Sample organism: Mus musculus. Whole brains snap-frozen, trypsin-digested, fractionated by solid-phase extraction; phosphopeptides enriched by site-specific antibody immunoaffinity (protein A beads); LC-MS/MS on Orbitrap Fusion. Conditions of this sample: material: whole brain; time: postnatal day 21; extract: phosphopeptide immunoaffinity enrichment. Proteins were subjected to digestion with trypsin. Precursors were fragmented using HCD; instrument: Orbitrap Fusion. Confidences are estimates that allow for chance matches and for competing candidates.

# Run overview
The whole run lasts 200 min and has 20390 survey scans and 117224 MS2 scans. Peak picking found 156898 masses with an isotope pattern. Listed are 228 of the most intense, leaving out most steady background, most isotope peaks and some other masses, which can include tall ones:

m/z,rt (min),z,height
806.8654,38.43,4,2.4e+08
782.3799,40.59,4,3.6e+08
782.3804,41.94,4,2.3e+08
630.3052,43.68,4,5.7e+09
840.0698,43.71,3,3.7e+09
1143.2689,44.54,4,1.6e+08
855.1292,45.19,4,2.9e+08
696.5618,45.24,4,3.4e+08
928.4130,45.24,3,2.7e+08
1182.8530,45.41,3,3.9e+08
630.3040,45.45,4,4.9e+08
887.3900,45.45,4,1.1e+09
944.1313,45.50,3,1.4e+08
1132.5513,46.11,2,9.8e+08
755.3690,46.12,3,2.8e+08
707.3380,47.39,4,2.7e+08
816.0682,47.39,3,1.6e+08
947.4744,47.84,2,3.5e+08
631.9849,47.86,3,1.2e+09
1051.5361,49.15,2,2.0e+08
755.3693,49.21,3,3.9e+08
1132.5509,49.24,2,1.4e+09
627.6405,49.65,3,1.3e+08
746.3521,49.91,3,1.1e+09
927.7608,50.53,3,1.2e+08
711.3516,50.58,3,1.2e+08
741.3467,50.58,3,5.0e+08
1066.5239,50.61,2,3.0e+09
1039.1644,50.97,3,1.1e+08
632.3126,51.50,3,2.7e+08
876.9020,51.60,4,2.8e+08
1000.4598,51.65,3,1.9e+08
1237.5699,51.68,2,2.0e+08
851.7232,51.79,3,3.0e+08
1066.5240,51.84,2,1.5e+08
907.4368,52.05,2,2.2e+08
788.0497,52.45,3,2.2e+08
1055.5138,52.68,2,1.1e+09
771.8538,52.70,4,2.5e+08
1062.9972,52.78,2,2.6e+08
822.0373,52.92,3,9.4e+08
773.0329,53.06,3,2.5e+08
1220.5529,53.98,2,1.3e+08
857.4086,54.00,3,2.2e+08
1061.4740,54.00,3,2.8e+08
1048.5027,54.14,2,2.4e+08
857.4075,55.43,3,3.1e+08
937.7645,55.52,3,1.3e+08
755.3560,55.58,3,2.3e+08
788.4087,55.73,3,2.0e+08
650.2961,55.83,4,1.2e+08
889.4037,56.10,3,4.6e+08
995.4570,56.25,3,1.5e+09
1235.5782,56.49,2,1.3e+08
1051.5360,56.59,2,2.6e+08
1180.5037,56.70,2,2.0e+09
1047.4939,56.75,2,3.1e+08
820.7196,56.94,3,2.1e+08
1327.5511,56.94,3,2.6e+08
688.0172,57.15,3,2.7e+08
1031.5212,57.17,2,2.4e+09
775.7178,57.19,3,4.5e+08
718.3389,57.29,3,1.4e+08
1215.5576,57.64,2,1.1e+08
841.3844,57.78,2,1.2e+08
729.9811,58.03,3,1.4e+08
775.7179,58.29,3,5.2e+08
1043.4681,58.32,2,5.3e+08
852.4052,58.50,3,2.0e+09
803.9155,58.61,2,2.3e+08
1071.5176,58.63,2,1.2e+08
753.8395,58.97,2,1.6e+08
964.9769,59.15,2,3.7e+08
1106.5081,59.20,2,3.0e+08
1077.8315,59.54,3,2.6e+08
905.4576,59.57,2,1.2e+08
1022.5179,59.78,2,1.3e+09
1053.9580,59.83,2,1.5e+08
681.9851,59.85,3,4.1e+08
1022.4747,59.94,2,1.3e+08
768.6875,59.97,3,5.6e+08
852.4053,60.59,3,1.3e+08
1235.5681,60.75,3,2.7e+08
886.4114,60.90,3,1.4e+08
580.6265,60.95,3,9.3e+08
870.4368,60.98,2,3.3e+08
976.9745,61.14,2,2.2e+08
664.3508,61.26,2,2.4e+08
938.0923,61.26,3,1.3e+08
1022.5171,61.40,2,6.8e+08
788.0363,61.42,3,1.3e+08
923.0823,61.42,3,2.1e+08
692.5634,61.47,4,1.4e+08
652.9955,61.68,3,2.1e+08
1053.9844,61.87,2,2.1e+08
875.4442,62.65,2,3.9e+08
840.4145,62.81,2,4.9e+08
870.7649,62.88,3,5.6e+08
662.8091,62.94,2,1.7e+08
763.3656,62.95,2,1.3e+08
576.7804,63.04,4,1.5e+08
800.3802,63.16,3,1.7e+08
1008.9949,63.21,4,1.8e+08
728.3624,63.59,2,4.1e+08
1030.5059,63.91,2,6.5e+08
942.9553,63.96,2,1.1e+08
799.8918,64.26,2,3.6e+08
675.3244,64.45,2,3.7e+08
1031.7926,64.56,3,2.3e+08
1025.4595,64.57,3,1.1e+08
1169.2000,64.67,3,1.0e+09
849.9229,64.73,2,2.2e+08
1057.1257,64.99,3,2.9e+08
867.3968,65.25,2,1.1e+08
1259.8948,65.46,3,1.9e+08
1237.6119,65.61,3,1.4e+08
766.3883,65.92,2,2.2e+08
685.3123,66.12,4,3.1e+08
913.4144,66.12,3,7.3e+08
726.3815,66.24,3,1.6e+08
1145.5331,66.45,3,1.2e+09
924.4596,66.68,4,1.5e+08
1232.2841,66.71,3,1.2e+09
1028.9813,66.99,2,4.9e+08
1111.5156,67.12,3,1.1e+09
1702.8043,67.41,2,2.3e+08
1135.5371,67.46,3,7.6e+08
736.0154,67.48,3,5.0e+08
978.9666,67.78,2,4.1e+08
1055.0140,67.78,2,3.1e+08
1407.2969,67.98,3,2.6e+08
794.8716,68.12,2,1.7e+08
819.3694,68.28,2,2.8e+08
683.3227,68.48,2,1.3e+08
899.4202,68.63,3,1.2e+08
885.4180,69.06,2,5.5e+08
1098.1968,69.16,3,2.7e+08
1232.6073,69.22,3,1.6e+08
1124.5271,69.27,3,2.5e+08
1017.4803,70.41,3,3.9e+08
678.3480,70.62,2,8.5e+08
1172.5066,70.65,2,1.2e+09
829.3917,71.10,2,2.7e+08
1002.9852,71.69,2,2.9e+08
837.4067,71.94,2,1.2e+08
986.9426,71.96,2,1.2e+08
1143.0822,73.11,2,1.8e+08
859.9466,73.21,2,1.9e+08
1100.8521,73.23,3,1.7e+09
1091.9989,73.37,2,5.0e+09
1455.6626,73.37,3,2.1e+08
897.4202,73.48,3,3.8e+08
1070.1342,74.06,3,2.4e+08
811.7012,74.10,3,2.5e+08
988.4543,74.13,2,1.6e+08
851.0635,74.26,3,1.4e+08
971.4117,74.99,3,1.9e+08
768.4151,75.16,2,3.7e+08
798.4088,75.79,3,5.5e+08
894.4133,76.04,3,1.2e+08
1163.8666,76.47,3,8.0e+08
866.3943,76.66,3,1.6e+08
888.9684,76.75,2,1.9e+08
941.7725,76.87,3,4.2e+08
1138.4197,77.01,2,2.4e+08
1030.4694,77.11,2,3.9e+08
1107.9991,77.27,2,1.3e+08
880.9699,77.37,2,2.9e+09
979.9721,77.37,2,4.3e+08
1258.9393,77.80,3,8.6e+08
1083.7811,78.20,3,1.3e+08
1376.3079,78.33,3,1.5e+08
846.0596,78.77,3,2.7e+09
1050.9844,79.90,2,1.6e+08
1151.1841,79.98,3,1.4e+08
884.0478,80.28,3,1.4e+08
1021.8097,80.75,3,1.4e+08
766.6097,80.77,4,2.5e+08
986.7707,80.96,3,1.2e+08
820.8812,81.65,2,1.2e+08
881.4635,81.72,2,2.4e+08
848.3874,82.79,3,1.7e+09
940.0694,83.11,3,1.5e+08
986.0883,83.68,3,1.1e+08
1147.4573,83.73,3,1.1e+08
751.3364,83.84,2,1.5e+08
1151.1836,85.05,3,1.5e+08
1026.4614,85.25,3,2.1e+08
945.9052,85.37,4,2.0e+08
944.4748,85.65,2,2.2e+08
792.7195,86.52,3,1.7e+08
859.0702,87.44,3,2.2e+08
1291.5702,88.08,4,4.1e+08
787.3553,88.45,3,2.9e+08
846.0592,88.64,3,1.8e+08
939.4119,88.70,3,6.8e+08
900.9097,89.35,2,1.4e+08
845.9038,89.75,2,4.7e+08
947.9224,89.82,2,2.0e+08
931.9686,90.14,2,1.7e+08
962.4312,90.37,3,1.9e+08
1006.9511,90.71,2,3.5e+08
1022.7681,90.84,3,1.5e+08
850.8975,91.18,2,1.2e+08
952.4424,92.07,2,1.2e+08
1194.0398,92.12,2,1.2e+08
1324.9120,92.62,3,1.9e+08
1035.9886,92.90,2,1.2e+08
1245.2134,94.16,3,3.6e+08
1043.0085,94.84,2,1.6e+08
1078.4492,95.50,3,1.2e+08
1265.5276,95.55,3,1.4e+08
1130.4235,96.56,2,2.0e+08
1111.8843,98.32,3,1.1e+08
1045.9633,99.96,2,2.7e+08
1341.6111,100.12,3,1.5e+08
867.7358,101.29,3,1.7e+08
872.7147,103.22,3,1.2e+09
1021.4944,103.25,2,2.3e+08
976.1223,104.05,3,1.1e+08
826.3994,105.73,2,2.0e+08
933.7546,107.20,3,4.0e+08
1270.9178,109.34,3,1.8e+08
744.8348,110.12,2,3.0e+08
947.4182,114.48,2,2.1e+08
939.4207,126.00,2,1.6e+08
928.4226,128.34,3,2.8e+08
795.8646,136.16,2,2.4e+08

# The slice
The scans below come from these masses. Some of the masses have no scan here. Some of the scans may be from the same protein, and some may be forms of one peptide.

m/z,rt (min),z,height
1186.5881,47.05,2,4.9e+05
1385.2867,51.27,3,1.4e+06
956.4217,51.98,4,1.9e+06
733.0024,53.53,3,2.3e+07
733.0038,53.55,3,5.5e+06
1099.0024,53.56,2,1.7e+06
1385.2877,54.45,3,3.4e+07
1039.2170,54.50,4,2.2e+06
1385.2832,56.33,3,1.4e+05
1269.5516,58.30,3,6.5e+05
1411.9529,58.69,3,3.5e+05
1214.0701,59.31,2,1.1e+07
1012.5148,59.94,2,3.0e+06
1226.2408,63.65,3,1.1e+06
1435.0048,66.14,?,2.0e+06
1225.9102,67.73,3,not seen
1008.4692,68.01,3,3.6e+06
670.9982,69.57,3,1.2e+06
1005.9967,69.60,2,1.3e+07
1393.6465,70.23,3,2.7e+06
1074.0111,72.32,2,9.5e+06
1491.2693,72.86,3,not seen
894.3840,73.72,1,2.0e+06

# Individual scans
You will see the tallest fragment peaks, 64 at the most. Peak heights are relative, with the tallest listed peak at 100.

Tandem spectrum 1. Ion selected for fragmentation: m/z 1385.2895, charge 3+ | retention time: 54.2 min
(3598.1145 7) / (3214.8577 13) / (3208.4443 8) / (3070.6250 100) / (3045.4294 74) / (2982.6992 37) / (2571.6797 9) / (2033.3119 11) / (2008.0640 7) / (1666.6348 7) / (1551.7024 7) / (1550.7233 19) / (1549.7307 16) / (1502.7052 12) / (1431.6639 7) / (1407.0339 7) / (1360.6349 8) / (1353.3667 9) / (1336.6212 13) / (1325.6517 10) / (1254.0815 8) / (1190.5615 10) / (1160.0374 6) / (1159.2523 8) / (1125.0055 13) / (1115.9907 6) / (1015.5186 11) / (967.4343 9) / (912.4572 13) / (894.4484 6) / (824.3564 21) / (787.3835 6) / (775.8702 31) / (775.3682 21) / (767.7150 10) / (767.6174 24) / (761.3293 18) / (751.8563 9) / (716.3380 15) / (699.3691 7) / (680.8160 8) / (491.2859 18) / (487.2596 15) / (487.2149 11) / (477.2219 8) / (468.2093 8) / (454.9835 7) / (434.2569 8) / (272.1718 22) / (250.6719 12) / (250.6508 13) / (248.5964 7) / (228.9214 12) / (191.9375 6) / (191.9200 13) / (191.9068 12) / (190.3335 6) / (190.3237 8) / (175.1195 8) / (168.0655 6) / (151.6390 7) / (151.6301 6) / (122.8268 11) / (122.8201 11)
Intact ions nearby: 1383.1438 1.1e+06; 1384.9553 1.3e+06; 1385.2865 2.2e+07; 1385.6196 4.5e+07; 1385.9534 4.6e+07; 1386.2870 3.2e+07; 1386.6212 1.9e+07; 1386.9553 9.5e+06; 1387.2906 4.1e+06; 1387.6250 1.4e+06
Assignment: [+304.2071]-EGAHTSGASEEAAAGSSESGSTLQPPSADST[+79.9663]PDVNQSPR
Confidence in the match: 60%
Other contenders: [+304.2071]-EGAHTSGASEEAAAGSSESGSTLQPPSADS[+79.9663]TPDVNQSPR - 20%; [+304.2071]-EGAHTSGASEEAAAGSSESGSTLQPPS[+79.9663]ADSTPDVNQSPR - 10%
The peaks do not settle the modification site.
Source protein: a variant or close relative of MAP kinase-activating death domain protein (Madd, Q80U28)
Assignments under the best match:
775.8702	y15-H3PO4²⁺+i
272.1718	y2
775.3682	y15-H3PO4²⁺
824.3564	y15²⁺
1550.7233	y15-H3PO4+i
491.2859	b2
1549.7307	y15-H3PO4
487.2596	y4
716.3380	b12²⁺
912.4572	y8
1502.7052	b13
1015.5186	b8
751.8563	b13²⁺
967.4343	b18²⁺
680.8160	b11²⁺
1360.6349	b11
175.1195	y1
434.2569	b1
1254.0815	b24²⁺
468.2093	PPSAD internal
699.3691	b4
1431.6639	b12
894.4484	y8-H2O
787.3835	b14²⁺

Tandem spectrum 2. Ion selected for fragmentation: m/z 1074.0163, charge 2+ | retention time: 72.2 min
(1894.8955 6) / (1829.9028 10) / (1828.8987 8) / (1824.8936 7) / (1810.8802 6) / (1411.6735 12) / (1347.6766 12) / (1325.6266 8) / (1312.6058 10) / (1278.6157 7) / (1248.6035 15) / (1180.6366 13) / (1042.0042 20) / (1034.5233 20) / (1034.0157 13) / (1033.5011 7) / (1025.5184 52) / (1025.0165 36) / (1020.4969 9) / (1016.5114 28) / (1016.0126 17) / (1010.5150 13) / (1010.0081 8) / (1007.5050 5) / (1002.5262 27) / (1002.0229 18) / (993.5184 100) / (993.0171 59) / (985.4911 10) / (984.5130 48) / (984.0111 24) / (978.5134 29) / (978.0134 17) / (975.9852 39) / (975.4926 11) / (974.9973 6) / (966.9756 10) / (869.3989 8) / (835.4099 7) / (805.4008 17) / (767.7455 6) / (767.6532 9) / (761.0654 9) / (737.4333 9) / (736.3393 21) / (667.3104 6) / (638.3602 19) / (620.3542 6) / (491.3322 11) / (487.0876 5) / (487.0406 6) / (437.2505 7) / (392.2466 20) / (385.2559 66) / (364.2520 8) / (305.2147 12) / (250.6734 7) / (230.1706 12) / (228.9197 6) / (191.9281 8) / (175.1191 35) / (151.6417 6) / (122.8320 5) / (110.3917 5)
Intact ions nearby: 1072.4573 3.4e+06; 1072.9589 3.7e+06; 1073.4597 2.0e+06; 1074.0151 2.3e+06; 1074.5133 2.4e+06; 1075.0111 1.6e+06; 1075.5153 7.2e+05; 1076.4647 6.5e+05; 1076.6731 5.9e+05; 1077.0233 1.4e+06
Assignment: [+304.2071]-SM[+15.9949]GTGDSAGVEVPSS[+79.9663]PLR
Confidence in the match: 85%
Source protein: Zinc finger C3HC-type protein 1 (Zc3hc1, Q80YV2)
Assignments:
385.2559	y3
1025.5184	p-H3PO4²⁺+i
1025.0165	p-H3PO4²⁺
175.1191	y1
736.3393	y6
1042.0042	p-CH4SO²⁺
392.2466	b1
638.3602	y6-H3PO4
805.4008	b6-CH4SO
1248.6035	b11-CH4SO
1180.6366	y12-H3PO4
1411.6735	b12
305.2147	tag ion
1347.6766	b12-CH4SO
1312.6058	b11
1020.4969	b9-CH4SO
737.4333	y7-H3PO4
364.2520	a1
869.3989	b6
1278.6157	y12
835.4099	y7

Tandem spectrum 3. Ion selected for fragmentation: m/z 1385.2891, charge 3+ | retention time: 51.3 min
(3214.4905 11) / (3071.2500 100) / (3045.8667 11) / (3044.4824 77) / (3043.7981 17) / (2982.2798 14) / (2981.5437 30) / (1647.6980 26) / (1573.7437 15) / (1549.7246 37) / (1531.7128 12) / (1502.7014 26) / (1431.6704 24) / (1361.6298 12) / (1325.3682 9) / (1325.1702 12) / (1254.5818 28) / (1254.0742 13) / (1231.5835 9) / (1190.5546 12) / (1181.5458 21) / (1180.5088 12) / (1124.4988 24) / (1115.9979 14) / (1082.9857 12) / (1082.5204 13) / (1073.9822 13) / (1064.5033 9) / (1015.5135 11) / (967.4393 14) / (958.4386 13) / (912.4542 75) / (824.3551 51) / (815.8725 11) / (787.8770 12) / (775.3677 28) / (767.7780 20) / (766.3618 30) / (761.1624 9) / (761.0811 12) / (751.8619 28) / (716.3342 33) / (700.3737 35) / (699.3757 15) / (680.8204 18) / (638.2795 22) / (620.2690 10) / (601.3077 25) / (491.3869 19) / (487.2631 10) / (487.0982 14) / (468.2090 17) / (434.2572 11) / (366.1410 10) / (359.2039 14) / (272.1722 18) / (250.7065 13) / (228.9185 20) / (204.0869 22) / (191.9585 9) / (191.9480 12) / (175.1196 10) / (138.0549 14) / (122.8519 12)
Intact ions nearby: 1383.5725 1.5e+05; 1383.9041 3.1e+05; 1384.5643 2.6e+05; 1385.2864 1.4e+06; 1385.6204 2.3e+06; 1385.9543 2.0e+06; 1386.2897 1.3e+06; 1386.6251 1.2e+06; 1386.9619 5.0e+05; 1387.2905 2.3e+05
Assignment: [+304.2071]-EGAHTSGASEEAAAGSSESGSTLQPPSADST[+79.9663]PDVNQSPR
Confidence in the match: 65%
Other contenders: [+304.2071]-EGAHTSGASEEAAAGSSESGSTLQPPSADS[+79.9663]TPDVNQSPR - 30%
The peaks do not settle the modification site.
Source protein: a variant or close relative of MAP kinase-activating death domain protein (Madd, Q80U28)
Assignments under the best match:
912.4542	y8
824.3551	y15²⁺
1549.7246	y15-H3PO4
700.3737	y6
716.3342	b12²⁺
751.8619	b13²⁺
1254.5818	b24²⁺+i
775.3677	y15-H3PO4²⁺
1647.6980	y15
1502.7014	b13
601.3077	y5
1124.4988	b22-H2O²⁺
1431.6704	b12
680.8204	b11²⁺
272.1722	y2
468.2090	PPSAD internal
699.3757	b4
1573.7437	b14
967.4393	b18²⁺
359.2039	y3
1073.9822	b21-H2O²⁺
1254.0742	b24²⁺
1082.5204	y10-H3PO4
958.4386	b18-H2O²⁺
1180.5088	y10
1082.9857	b21²⁺
434.2572	b1
1015.5135	b8
175.1196	y1
487.2631	y4
1231.5835	b10

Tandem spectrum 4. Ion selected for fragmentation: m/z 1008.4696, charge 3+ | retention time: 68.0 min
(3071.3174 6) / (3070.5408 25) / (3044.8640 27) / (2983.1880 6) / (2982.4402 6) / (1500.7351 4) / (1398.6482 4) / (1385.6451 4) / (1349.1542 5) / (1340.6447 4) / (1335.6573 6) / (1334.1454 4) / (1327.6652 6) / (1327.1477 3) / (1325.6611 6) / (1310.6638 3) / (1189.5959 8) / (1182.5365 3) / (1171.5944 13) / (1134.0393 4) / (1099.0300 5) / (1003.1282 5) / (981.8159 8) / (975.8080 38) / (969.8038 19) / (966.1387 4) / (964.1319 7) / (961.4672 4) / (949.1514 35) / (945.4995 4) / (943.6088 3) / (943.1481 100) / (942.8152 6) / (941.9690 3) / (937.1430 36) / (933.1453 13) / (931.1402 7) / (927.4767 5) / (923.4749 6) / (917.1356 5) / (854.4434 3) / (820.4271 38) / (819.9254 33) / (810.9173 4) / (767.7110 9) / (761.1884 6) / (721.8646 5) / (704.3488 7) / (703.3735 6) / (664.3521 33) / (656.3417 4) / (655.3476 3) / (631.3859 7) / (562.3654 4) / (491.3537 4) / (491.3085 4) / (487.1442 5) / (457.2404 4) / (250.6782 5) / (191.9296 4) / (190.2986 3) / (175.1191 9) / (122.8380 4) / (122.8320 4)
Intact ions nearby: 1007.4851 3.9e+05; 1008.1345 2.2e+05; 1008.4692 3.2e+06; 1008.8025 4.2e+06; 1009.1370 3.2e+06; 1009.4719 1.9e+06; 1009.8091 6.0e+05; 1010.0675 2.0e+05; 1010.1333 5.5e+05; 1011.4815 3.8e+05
Assignment: [+304.2071]-TRS[+79.9663]WESSS[+79.9663]PVDRPELEAASPTTR
Confidence in the match: 70%
Other contenders: [+304.2071]-TRSWESS[+79.9663]S[+79.9663]PVDRPELEAASPTTR - 5%; [+304.2071]-TRSWES[+79.9663]SS[+79.9663]PVDRPELEAASPTTR - 5%
The peaks do not settle the modification site.
Source protein: Zinc finger C3HC-type protein 1 (Zc3hc1, Q80YV2), if the peptide is right
Assignments under the best match:
975.8080	p-H3PO4³⁺
820.4271	y15²⁺+i
819.9254	y15²⁺
664.3521	y12²⁺
1171.5944	y11
175.1191	y1
631.3859	b3-H3PO4
703.3735	y7
721.8646	y13²⁺
1099.0300	y20-H3PO4²⁺
562.3654	b2
457.2404	y4-NH3
945.4995	y9
810.9173	y15-H2O²⁺
1182.5365	y21-H3PO4²⁺
655.3476	y12-H2O²⁺
1310.6638	y12-NH3
854.4434	y16-H3PO4²⁺

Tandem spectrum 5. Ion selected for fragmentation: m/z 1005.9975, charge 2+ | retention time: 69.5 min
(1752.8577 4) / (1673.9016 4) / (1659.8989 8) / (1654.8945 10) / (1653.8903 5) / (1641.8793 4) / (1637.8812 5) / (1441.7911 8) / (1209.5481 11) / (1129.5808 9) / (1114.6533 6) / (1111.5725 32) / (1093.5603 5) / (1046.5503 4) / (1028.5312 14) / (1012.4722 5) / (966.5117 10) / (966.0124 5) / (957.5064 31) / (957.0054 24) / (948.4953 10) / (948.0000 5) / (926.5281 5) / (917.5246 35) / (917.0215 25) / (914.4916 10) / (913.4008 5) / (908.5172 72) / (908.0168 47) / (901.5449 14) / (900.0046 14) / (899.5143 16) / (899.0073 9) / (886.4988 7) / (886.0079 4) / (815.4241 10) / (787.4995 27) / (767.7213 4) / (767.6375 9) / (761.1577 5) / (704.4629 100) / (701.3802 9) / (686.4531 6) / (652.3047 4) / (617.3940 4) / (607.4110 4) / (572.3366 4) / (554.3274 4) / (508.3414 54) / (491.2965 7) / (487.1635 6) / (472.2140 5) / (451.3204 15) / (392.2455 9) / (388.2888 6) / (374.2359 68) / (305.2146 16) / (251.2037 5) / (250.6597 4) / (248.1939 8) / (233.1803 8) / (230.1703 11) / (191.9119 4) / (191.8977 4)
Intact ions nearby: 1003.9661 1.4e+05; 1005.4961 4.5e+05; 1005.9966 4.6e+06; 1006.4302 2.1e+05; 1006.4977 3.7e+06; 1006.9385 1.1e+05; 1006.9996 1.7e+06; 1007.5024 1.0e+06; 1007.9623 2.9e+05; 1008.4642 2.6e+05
Assignment: [+304.2071]-S[+79.9663]PTENVNT[+79.9663]PVGK[+304.2071]
Confidence in the match: 99%
Source protein: MAP kinase-activating death domain protein (Madd, Q80U28)
Assignments:
704.4629	y4
508.3414	y2
957.5064	p-H3PO4²⁺+i
787.4995	y5-H3PO4
957.0054	p-H3PO4²⁺
305.2146	tag ion
451.3204	y1
1028.5312	b7-H3PO4
901.5449	y6-H3PO4
1209.5481	b8-H3PO4
815.4241	b5-H3PO4
914.4916	b6-H3PO4
701.3802	b4-H3PO4
1441.7911	y11-H3PO4
1114.6533	y8-H3PO4
686.4531	y4-H2O
913.4008	b5
472.2140	b1
1012.4722	b6
607.4110	y3
572.3366	b3-H3PO4
652.3047	b3-H2O

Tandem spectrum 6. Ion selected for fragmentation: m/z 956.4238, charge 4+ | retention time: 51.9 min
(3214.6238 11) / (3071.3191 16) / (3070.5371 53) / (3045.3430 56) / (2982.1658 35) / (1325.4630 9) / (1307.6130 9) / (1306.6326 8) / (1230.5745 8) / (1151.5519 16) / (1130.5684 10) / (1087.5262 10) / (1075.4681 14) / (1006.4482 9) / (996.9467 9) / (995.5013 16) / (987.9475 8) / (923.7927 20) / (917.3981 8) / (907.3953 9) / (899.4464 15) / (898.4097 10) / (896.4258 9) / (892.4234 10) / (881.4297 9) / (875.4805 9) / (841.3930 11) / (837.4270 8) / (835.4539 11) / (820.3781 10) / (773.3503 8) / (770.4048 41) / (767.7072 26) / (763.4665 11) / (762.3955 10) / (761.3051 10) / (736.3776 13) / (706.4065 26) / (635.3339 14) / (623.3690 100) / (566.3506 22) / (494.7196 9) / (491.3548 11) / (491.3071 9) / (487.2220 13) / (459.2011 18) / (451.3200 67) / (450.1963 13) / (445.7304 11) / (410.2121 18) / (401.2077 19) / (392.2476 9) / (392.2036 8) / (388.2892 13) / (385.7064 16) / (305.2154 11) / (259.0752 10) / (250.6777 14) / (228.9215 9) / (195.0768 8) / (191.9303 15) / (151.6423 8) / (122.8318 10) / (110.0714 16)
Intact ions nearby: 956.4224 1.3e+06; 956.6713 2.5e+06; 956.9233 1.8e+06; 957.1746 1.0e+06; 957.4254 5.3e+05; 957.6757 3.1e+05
Assignment: [+304.2071]-SSS[+79.9663]STTASSS[+79.9663]PSTVVHSAHSEAADSTEM[+15.9949]GDK[+304.2071]
Confidence in the match: 20%
Other contenders: [+304.2071]-SS[+79.9663]SSTTASSS[+79.9663]PSTVVHSAHSEAADSTEM[+15.9949]GDK[+304.2071] - 15%; [+304.2071]-SSSS[+79.9663]TTASSS[+79.9663]PSTVVHSAHSEAADSTEM[+15.9949]GDK[+304.2071] - 15%
The peaks do not settle the modification site.
Source protein: MAP kinase-activating death domain protein (Madd, Q80U28), if the peptide is right
Assignments under the best match:
623.3690	y3
451.3200	y1
770.4048	y4
706.4065	y4-CH4SO
566.3506	y2
385.7064	y4²⁺
110.0714	immonium H
995.5013	b8-H3PO4
899.4464	y5
635.3339	b4-H3PO4
1075.4681	b8-H2O
736.3776	b5-H3PO4
835.4539	y5-CH4SO
305.2154	tag ion
1087.5262	y7
392.2476	b1
996.9467	y16²⁺
1006.4482	b7
881.4297	y5-H2O
987.9475	y16-H2O²⁺
837.4270	b6-H3PO4
917.3981	b6-H2O

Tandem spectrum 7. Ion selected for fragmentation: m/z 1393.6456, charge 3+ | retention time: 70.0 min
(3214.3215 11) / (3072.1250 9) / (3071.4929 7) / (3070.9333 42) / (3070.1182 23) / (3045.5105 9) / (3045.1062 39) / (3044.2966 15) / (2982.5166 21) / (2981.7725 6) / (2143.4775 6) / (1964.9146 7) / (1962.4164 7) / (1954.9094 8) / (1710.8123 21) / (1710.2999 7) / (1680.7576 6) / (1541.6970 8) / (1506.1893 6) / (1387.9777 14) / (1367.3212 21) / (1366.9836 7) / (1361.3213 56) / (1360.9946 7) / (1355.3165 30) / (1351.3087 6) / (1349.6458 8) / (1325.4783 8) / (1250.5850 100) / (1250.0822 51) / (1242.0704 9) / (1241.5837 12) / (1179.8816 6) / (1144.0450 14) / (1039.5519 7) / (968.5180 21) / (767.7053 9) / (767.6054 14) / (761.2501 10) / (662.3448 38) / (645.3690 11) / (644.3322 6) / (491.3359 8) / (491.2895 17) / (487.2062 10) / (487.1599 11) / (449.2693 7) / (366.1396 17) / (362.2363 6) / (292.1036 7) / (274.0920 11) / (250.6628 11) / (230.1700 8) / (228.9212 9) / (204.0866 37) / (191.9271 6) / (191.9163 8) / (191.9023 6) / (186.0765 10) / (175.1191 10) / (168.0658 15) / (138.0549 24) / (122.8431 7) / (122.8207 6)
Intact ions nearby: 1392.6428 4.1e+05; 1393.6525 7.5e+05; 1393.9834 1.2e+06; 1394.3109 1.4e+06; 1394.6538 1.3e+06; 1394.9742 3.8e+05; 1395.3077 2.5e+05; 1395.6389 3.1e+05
Assignment: [+304.2071]-GSGSS[+79.9663]PQLANNPADPDREAEEESASASTAPPEGTQLAR
Confidence in the match: 55%
Other contenders: [+304.2071]-GSGS[+79.9663]SPQLANNPADPDREAEEESASASTAPPEGTQLAR - 5%
The peaks do not settle the modification site.
Source protein: Msx2-interacting protein (Spen, Q62504), if the peptide is right
Assignments under the best match:
1250.5850	y24²⁺+i
1250.0822	y24²⁺
662.3448	b5-H3PO4
1710.8123	y33²⁺+i
968.5180	y9
1387.9777	p-NH3³⁺
1144.0450	y22²⁺
645.3690	y6
175.1191	y1
1710.2999	y33²⁺
1360.9946	p-H3PO4³⁺
449.2693	b2
1039.5519	y10
362.2363	b1
1680.7576	b14

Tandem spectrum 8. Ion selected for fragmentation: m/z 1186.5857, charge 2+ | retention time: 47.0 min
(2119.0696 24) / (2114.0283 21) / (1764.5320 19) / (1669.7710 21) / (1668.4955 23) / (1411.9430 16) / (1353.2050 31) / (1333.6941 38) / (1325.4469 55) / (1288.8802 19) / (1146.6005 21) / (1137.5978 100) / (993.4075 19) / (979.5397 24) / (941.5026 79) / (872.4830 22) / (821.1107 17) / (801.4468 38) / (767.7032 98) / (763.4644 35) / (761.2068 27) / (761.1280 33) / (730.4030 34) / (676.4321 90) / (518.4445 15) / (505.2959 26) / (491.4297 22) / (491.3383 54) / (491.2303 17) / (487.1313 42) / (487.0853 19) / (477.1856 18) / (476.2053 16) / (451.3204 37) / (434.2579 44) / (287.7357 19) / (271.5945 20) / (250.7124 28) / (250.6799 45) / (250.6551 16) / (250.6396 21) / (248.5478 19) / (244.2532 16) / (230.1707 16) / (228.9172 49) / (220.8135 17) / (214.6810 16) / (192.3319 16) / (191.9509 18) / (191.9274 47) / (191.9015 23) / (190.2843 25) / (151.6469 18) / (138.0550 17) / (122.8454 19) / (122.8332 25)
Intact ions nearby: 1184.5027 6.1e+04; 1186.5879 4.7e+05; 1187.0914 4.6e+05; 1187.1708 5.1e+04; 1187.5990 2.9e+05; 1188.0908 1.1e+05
Assignment: [+304.2071]-EAGPAAAS[+79.9663]PQESESPQK[+304.2071]
Confidence in the match: 99%
Source protein: Msx2-interacting protein (Spen, Q62504)
Assignments:
1137.5978	p-H3PO4²⁺
676.4321	y3
941.5026	b8-H3PO4
434.2579	b1
801.4468	b6
1333.6941	y9
451.3204	y1
763.4644	y4
730.4030	b5
505.2959	b2
979.5397	y6
872.4830	b7

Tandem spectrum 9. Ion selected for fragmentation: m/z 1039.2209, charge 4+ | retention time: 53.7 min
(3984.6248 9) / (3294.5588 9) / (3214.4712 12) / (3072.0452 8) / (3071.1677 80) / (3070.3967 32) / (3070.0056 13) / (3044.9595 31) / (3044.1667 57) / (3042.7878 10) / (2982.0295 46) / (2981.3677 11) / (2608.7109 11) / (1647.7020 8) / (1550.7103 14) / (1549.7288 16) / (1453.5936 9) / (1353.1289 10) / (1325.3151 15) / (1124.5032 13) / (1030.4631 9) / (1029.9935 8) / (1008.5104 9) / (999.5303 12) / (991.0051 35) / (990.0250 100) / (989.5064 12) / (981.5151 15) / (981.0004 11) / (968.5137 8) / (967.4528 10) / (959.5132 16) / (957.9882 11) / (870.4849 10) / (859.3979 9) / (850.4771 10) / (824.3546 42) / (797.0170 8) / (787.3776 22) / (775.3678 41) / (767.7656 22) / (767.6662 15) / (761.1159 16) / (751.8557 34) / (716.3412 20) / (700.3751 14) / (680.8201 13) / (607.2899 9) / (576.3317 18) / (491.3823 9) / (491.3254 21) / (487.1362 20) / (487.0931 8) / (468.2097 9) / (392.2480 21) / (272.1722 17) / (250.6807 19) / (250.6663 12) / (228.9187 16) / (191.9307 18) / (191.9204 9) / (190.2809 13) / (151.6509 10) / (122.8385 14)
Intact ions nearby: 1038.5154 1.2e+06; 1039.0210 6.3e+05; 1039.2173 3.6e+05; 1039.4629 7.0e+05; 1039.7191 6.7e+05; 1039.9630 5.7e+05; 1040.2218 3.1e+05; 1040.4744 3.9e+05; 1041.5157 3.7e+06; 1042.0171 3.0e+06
Assignment: [+304.2071]-EGAHTSGASEEAAAGSSESGSTLQPPSADST[+79.9663]PDVNQSPR
Confidence in the match: 60%
Other contenders: [+304.2071]-EGAHTSGASEEAAAGSSESGSTLQPPSADS[+79.9663]TPDVNQSPR - 20%; [+304.2071]-EGAHTSGASEEAAAGSSESGSTLQPPS[+79.9663]ADSTPDVNQSPR - 5%
The peaks do not settle the modification site.
Source protein: a variant or close relative of MAP kinase-activating death domain protein (Madd, Q80U28)
Assignments under the best match:
824.3546	y15²⁺
775.3678	y15-H3PO4²⁺
751.8557	b13²⁺
787.3776	b14²⁺
716.3412	b12²⁺
272.1722	y2
1549.7288	y15-H3PO4
700.3751	y6
1124.5032	b22-H2O²⁺
680.8201	b11²⁺
967.4528	b18²⁺
1453.5936	y13
607.2899	b10-H2O²⁺
859.3979	b16²⁺
1030.4631	b20-H2O²⁺
468.2097	PPSAD internal
1647.7020	y15

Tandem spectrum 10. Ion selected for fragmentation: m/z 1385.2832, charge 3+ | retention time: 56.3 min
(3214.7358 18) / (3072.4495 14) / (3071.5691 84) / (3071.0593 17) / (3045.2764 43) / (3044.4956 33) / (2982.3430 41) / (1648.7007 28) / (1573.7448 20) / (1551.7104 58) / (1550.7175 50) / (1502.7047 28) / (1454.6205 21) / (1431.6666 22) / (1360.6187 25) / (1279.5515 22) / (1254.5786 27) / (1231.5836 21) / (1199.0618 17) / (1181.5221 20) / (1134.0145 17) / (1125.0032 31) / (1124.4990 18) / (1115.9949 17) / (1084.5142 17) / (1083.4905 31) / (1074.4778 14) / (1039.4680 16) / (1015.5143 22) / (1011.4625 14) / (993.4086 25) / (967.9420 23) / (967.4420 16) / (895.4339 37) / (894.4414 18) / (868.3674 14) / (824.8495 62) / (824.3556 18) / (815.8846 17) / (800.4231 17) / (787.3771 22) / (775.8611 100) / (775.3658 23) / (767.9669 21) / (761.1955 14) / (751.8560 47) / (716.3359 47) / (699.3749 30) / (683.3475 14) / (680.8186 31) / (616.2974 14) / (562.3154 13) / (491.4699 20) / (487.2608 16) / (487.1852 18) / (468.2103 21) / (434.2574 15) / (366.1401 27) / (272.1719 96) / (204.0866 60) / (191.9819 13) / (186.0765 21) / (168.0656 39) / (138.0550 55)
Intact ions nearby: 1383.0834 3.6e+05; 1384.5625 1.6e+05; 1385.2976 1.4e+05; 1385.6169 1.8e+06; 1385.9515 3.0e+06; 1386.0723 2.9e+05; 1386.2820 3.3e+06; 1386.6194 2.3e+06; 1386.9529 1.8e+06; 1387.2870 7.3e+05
Assignment: [+304.2071]-EGAHTSGASEEAAAGSSESGSTLQPPSADST[+79.9663]PDVNQSPR
Confidence in the match: 40%
Other contenders: [+304.2071]-EGAHTSGASEEAAAGSSESGSTLQPPSADS[+79.9663]TPDVNQSPR - 30%; [+304.2071]-EGAHTSGASEEAAAGSSESGSTLQPPS[+79.9663]ADSTPDVNQSPR - 10%; [+304.2071]-EGAHTSGASEEAAAGSSESGSTLQPPSADSTPDVNQS[+79.9663]PR - 5%
The peaks do not settle the modification site.
Source protein: a variant or close relative of MAP kinase-activating death domain protein (Madd, Q80U28)
Assignments under the best match:
272.1719	y2
751.8560	b13²⁺
716.3359	b12²⁺
895.4339	y8-NH3
1125.0032	b22-H2O²⁺+i
680.8186	b11²⁺
699.3749	b4
1502.7047	b13
1360.6187	b11
775.3658	y15-H3PO4²⁺
967.9420	b18²⁺+i
787.3771	b14²⁺
1431.6666	b12
1015.5143	b8
468.2103	PPSAD internal
1231.5836	b10
1573.7448	b14
1124.4990	b22-H2O²⁺
824.3556	y15²⁺
894.4414	y8-H2O
815.8846	b15²⁺
800.4231	b5
967.4420	b18²⁺
487.2608	y4
1039.4680	b20²⁺
434.2574	b1
683.3475	y6-NH3
616.2974	b10²⁺
562.3154	b3

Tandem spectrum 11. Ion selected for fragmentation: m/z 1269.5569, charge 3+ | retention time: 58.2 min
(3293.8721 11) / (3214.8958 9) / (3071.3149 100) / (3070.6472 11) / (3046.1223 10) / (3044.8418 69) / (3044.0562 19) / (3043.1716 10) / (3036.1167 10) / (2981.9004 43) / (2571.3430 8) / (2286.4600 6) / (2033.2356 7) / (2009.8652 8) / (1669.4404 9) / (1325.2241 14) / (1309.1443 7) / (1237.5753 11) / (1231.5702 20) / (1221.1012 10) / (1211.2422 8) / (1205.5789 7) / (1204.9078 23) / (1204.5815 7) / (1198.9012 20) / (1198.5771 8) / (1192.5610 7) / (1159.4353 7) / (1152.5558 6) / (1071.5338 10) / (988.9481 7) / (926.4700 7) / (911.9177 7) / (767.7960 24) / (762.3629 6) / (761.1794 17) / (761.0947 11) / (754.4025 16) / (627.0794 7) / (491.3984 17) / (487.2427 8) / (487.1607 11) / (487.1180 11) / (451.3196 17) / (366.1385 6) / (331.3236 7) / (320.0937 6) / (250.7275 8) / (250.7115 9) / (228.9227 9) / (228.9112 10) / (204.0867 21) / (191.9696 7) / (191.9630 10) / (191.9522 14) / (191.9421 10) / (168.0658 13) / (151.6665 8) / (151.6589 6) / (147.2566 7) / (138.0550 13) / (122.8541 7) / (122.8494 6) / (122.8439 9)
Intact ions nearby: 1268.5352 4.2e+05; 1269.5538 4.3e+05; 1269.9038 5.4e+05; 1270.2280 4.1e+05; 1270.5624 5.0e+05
Assignment: not identified

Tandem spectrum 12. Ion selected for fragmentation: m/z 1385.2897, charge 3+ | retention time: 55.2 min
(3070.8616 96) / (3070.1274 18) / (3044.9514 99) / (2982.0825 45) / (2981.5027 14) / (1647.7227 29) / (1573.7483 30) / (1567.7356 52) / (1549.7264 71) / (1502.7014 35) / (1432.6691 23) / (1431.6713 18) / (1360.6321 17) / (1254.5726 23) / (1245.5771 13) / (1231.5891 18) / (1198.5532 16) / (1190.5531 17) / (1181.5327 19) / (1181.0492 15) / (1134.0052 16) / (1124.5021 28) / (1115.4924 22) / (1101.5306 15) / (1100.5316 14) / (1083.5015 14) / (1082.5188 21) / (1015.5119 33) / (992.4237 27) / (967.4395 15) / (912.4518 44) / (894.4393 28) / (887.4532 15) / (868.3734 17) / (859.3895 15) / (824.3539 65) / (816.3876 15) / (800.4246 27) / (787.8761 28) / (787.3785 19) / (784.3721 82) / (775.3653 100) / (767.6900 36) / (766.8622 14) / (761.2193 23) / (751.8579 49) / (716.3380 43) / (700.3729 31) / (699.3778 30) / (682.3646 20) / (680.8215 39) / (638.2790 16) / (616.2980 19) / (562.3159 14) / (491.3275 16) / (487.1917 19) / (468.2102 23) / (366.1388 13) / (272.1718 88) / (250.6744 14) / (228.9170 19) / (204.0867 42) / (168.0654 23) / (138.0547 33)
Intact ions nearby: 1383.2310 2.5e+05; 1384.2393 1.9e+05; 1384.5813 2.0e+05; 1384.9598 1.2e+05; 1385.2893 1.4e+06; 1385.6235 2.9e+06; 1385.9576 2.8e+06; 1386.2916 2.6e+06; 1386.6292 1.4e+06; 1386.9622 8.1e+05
Assignment: [+304.2071]-EGAHTSGASEEAAAGSSESGS[+79.9663]TLQPPSADSTPDVNQSPR
Confidence in the match: 30%
Other contenders: [+304.2071]-EGAHTSGASEEAAAGSSES[+79.9663]GSTLQPPSADSTPDVNQSPR - 30%; [+304.2071]-EGAHTSGASEEAAAGSSESGST[+79.9663]LQPPSADSTPDVNQSPR - 15%; [+304.2071]-EGAHTSGASEEAAAGSSESGSTLQPPSADSTPDVNQS[+79.9663]PR - 10%
The peaks do not settle the modification site.
Source protein: a variant or close relative of MAP kinase-activating death domain protein (Madd, Q80U28)
Assignments under the best match:
775.3653	y15-H2O²⁺
272.1718	y2
784.3721	y15²⁺
1549.7264	y15-H2O
1567.7356	y15
751.8579	b13²⁺
912.4518	y8
716.3380	b12²⁺
680.8215	b11²⁺
1502.7014	b13
1015.5119	b8
700.3729	y6
1573.7483	b14
699.3778	b4
787.8761	b14²⁺+i
894.4393	y8-H2O
1124.5021	b22-H3PO4²⁺
800.4246	b5
1432.6691	b12+i
468.2102	PPSAD internal
1082.5188	y10-H2O
682.3646	y6-H2O
787.3785	b14²⁺
616.2980	b10²⁺
1231.5891	b10
1431.6713	b12
1360.6321	b11
967.4395	b18²⁺
887.4532	b6
1101.5306	y10+i
1181.0492	b23-H3PO4²⁺
562.3159	b3
1083.5015	y10-NH3
1100.5316	y10

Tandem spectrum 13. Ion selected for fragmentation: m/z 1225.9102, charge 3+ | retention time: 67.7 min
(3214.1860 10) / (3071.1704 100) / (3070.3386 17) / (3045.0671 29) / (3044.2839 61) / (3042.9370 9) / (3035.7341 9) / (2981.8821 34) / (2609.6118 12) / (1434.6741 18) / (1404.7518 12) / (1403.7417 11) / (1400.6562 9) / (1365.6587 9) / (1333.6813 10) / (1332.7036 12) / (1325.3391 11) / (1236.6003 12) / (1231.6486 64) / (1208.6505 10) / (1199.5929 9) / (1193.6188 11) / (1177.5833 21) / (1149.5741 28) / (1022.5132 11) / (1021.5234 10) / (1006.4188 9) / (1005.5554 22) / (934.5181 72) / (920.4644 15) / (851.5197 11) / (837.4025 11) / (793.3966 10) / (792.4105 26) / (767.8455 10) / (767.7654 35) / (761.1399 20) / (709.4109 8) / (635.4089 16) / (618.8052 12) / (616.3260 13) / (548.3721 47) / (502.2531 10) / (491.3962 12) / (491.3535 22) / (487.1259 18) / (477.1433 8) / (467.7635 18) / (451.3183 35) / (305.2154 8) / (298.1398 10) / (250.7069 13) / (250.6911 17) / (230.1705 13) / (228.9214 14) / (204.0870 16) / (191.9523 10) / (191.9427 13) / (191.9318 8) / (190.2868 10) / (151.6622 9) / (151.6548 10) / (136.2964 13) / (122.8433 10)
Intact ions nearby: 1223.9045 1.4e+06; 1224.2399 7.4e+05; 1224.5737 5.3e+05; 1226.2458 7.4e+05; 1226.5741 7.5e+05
Assignment: [+304.2071]-ASEAEQTQSES[+79.9663]PAAEEATAATPEAPQEEK[+304.2071]
Confidence in the match: 98%
Source protein: Msx2-interacting protein (Spen, Q62504)
Assignments:
934.5181	y5
1231.6486	y8
451.3183	y1
1149.5741	b8
792.4105	b5
1005.5554	y6
1434.6741	b11-H3PO4
467.7635	y5²⁺
920.4644	b6
616.3260	y8²⁺
1332.7036	y9
1236.6003	b9
1404.7518	y10+i
1403.7417	y10
1021.5234	b7
298.1398	PEA internal
1365.6587	b10
709.4109	y3
305.2154	tag ion

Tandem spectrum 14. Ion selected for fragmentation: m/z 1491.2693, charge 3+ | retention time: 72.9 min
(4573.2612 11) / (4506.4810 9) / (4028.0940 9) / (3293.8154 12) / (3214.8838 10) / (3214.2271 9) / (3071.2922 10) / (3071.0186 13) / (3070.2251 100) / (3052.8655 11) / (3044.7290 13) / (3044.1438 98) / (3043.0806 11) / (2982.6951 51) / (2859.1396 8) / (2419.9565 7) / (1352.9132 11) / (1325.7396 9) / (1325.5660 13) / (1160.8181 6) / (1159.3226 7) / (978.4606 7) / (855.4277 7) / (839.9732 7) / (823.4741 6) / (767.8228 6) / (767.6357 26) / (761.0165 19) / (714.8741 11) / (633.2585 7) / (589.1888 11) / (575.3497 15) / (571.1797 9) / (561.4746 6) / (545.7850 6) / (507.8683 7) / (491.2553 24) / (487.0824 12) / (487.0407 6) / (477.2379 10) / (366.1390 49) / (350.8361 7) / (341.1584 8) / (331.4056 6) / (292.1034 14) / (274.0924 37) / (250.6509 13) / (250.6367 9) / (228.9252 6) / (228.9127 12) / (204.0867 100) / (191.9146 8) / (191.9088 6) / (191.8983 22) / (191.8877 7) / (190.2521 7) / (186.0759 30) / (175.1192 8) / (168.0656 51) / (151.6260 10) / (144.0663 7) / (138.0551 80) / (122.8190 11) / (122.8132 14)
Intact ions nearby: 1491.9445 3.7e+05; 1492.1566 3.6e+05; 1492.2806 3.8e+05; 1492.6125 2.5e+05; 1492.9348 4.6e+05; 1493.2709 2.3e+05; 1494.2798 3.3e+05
Assignment: no peptide assigned

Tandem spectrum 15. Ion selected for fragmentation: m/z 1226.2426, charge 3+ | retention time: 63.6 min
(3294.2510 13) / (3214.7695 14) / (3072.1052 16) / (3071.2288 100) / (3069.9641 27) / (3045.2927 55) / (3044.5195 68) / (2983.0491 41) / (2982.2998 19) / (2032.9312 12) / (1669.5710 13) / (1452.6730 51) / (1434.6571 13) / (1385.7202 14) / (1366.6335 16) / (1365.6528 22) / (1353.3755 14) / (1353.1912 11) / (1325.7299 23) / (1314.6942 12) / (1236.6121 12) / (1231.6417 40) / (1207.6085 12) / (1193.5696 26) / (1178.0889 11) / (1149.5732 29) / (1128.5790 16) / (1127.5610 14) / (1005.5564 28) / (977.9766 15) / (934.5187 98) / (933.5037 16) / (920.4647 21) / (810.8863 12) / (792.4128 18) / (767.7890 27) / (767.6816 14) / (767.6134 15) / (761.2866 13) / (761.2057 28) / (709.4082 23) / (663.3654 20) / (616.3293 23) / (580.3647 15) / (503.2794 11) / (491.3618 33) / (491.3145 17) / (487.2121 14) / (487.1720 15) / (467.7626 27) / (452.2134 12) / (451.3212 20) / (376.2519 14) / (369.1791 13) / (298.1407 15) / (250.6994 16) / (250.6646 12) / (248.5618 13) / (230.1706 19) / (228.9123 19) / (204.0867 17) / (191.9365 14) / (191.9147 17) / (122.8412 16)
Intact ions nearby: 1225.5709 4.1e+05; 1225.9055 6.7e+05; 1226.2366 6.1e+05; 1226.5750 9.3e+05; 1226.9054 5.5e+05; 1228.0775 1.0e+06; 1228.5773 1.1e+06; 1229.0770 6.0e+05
Assignment: [+304.2071]-ASEAEQTQSESPAAEEATAAT[+79.9663]PEAPQEEK[+304.2071] selected as M+1
Confidence in the match: 98%
Source protein: Msx2-interacting protein (Spen, Q62504)
Assignments:
934.5187	y5
1452.6730	b11
1231.6417	y8
1149.5732	b8
1005.5564	y6
467.7626	y5²⁺
709.4082	y3
616.3293	y8²⁺
1365.6528	b10
920.4647	b6
451.3212	y1
663.3654	b4
792.4128	b5
298.1407	PEA internal
580.3647	y2
1385.7202	y10-H3PO4
487.2121	EQTQ internal
376.2519	b1
369.1791	PAAE internal
1434.6571	b11-H2O
1314.6942	y9-H3PO4
1236.6121	b9
503.2794	y6²⁺

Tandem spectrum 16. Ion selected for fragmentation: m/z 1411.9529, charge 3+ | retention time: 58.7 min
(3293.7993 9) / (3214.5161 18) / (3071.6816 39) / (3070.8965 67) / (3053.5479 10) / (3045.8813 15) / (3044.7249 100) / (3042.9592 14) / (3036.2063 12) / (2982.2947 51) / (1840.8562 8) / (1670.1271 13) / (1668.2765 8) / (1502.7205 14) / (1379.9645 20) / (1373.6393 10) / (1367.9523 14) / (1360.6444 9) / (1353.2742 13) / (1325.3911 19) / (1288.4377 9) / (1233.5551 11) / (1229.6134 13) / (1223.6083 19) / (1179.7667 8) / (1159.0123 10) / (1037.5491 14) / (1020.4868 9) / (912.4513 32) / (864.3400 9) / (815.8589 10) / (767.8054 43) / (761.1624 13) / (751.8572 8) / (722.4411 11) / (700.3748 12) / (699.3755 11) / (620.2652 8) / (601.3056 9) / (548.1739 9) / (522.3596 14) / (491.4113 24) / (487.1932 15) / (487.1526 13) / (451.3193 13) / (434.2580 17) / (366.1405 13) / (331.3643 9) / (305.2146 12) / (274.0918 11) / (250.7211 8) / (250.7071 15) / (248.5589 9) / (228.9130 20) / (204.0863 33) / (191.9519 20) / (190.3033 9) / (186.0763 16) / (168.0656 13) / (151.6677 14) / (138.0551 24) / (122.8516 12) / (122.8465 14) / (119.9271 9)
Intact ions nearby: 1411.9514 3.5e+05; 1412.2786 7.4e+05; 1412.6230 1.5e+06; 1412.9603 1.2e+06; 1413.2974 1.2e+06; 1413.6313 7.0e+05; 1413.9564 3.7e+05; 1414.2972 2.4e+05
Assignment: [+304.2071]-EGAHTSGASEEAAAGSSESGSTLQPPSADS[+79.9663]T[+79.9663]PDVNQSPR
Confidence in the match: 25%
Other contenders: [+304.2071]-EGAHTSGASEEAAAGSSESGSTLQPPS[+79.9663]ADST[+79.9663]PDVNQSPR - 15%; [+304.2071]-EGAHTSGASEEAAAGSSESGSTLQPPS[+79.9663]ADS[+79.9663]TPDVNQSPR - 5%
The peaks do not settle the modification site.
Source protein: a variant or close relative of MAP kinase-activating death domain protein (Madd, Q80U28), if the peptide is right
Assignments under the best match:
912.4513	y8
434.2580	b1
1502.7205	b13
305.2146	tag ion
700.3748	y6
699.3755	b4
1360.6444	b11
601.3056	y5
864.3400	y15²⁺
751.8572	b13²⁺

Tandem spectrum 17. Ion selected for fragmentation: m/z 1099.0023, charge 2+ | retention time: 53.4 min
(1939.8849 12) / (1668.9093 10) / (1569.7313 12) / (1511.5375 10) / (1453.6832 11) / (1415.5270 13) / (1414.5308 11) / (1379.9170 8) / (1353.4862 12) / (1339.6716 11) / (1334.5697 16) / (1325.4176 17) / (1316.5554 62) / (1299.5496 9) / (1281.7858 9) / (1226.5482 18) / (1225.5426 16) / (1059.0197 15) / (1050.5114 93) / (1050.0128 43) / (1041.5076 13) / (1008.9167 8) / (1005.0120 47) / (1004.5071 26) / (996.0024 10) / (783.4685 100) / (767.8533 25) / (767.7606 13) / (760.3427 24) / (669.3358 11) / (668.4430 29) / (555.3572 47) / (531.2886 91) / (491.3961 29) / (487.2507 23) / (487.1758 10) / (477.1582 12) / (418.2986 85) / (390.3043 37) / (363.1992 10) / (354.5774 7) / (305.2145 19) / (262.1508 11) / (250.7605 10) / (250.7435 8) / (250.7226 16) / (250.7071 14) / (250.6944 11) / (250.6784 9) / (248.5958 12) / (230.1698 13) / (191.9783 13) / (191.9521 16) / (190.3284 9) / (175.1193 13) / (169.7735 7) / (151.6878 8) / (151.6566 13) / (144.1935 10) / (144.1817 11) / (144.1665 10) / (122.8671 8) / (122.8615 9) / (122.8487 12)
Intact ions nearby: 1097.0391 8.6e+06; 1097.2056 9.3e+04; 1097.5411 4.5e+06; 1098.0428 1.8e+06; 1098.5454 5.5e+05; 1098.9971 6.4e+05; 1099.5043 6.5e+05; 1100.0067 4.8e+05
Assignment: [+304.2071]-IHIDPESQDC[+57.0215]S[+79.9663]PATSR
Confidence in the match: 99%
Source protein: PDZ and LIM domain protein 4 (Pdlim4, P70271)
Assignments:
783.4685	b4
1050.5114	p-H3PO4²⁺+i
531.2886	y5
418.2986	b1
1316.5554	y12-H3PO4
555.3572	b2
1050.0128	p-H3PO4²⁺
390.3043	a1
668.4430	b3
760.3427	y7-H3PO4
305.2145	tag ion
175.1193	y1
1415.5270	y12+i
1339.6716	b9
1414.5308	y12
262.1508	y2
1511.5375	y13-H2O
363.1992	y3
487.1758	y8²⁺

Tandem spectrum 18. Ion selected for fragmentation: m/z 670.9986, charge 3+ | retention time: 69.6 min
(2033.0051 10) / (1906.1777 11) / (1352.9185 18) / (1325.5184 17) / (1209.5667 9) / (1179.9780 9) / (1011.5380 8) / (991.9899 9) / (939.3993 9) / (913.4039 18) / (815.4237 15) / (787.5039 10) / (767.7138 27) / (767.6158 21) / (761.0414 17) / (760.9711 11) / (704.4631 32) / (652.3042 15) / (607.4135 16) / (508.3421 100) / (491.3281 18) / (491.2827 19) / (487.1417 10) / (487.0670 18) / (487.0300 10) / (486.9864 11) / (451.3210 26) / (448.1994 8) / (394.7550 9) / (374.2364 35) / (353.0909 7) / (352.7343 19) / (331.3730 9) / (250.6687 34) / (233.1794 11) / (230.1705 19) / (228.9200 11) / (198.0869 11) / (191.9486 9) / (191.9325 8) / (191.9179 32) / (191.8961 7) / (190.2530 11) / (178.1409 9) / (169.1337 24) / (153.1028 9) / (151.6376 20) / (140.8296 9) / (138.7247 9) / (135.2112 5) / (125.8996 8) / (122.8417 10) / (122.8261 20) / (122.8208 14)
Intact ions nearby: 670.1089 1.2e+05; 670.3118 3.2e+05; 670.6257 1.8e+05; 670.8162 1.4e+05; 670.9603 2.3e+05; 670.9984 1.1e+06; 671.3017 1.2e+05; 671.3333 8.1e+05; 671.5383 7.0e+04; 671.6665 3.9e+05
Same neutral mass as scan 5, at another charge and at about the same time. The peaks in common include that scan's b5, y1, y2, y3 and y4.
Assignment: [+304.2071]-S[+79.9663]PTENVNT[+79.9663]PVGK[+304.2071]
Confidence in the match: 98%
Source protein: MAP kinase-activating death domain protein (Madd, Q80U28)
Assignments:
508.3421	y2
704.4631	y4
451.3210	y1
352.7343	y4²⁺
913.4039	b5
607.4135	y3
652.3042	b3-H2O
815.4237	b5-H3PO4
787.5039	y5-H3PO4
1209.5667	b8-H3PO4

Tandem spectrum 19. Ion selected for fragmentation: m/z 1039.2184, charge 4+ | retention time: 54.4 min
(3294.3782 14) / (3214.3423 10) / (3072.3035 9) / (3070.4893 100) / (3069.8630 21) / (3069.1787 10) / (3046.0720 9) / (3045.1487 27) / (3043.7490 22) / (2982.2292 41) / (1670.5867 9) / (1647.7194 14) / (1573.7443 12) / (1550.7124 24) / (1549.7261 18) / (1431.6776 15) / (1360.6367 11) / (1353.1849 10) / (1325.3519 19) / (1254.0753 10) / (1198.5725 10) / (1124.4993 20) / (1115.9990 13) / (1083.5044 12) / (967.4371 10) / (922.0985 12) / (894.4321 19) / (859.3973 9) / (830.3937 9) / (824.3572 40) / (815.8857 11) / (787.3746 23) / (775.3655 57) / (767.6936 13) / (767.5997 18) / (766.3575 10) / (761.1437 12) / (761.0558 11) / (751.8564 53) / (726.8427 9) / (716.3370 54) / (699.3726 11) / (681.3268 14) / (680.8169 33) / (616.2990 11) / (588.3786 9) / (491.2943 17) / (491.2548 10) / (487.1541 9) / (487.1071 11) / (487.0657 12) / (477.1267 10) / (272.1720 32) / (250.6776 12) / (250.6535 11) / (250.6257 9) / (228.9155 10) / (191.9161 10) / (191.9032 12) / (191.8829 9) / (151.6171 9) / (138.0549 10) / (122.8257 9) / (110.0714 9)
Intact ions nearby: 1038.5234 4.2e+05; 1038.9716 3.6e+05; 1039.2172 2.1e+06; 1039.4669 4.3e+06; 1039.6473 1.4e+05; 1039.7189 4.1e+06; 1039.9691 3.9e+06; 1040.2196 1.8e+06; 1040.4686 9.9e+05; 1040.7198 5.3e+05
Assignment: [+304.2071]-EGAHTSGASEEAAAGSSESGSTLQPPSADSTPDVNQS[+79.9663]PR
Confidence in the match: 75%
Other contenders: [+304.2071]-EGAHTSGASEEAAAGSSESGSTLQPPSADST[+79.9663]PDVNQSPR - 5%
The peaks do not settle the modification site.
Source protein: a variant or close relative of MAP kinase-activating death domain protein (Madd, Q80U28)
Assignments under the best match:
775.3655	y15-H3PO4²⁺
716.3370	b12²⁺
751.8564	b13²⁺
824.3572	y15²⁺
680.8169	b11²⁺
272.1720	y2
787.3746	b14²⁺
1124.4993	b22-H2O²⁺
894.4321	y8-H3PO4
1549.7261	y15-H3PO4
1431.6776	b12
1647.7194	y15
1573.7443	b14
1360.6367	b11
699.3726	b4
815.8857	b15²⁺
616.2990	b10²⁺
1254.0753	b24²⁺
967.4371	b18²⁺
110.0714	immonium H
726.8427	y14-H3PO4²⁺
859.3973	b16²⁺

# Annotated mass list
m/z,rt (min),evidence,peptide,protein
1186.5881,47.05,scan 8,[+304.2071]-EAGPAAAS[+79.9663]PQESESPQK[+304.2071],Spen
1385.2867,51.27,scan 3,[+304.2071]-EGAHTSGASEEAAAGSSESGSTLQPPSADST[+79.9663]PDVNQSPR (site uncertain),a variant or close relative of Madd
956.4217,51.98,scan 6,[+304.2071]-SSS[+79.9663]STTASSS[+79.9663]PSTVVHSAHSEAADSTEM[+15.9949]GDK[+304.2071] (only a guess),"Madd, if the peptide is right"
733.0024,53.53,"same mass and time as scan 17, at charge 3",[+304.2071]-IHIDPESQDC[+57.0215]S[+79.9663]PATSR,Pdlim4
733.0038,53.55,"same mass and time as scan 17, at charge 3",[+304.2071]-IHIDPESQDC[+57.0215]S[+79.9663]PATSR,Pdlim4
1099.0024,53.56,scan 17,[+304.2071]-IHIDPESQDC[+57.0215]S[+79.9663]PATSR,Pdlim4
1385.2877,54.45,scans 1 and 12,[+304.2071]-EGAHTSGASEEAAAGSSESGSTLQPPSADST[+79.9663]PDVNQSPR (site uncertain),a variant or close relative of Madd
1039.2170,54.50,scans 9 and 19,[+304.2071]-EGAHTSGASEEAAAGSSESGSTLQPPSADSTPDVNQS[+79.9663]PR (site uncertain),a variant or close relative of Madd
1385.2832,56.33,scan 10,[+304.2071]-EGAHTSGASEEAAAGSSESGSTLQPPSADST[+79.9663]PDVNQSPR (site uncertain),a variant or close relative of Madd
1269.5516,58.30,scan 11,no label,-
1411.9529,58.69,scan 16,[+304.2071]-EGAHTSGASEEAAAGSSESGSTLQPPSADS[+79.9663]T[+79.9663]PDVNQSPR (only a guess),"a variant or close relative of Madd, if the peptide is right"
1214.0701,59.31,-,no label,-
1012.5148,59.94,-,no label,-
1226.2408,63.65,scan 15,[+304.2071]-ASEAEQTQSESPAAEEATAAT[+79.9663]PEAPQEEK[+304.2071] selected as M+1,Spen
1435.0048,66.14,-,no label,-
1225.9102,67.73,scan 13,[+304.2071]-ASEAEQTQSES[+79.9663]PAAEEATAATPEAPQEEK[+304.2071],Spen
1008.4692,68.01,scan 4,[+304.2071]-TRS[+79.9663]WESSS[+79.9663]PVDRPELEAASPTTR (uncertain),"Zc3hc1, if the peptide is right"
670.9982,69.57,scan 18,[+304.2071]-S[+79.9663]PTENVNT[+79.9663]PVGK[+304.2071],Madd
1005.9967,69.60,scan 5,[+304.2071]-S[+79.9663]PTENVNT[+79.9663]PVGK[+304.2071],Madd
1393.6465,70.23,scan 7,[+304.2071]-GSGSS[+79.9663]PQLANNPADPDREAEEESASASTAPPEGTQLAR (uncertain),"Spen, if the peptide is right"
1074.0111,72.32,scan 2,[+304.2071]-SM[+15.9949]GTGDSAGVEVPSS[+79.9663]PLR,Zc3hc1
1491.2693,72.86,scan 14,no label,-
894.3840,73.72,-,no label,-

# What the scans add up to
- Scans 1, 3, 5, 9, 10, 12, 18 and 19: 2 peptides of MAP kinase-activating death domain protein (Madd, Q80U28) or of its close relatives. Scans 6 and 16 may belong here too.
- Scans 8, 13 and 15: 2 peptides of Msx2-interacting protein (Spen, Q62504). These scans cover residues 2121-2137 and 2356-2384 of its 3644 residues. Scan 7 may belong here too.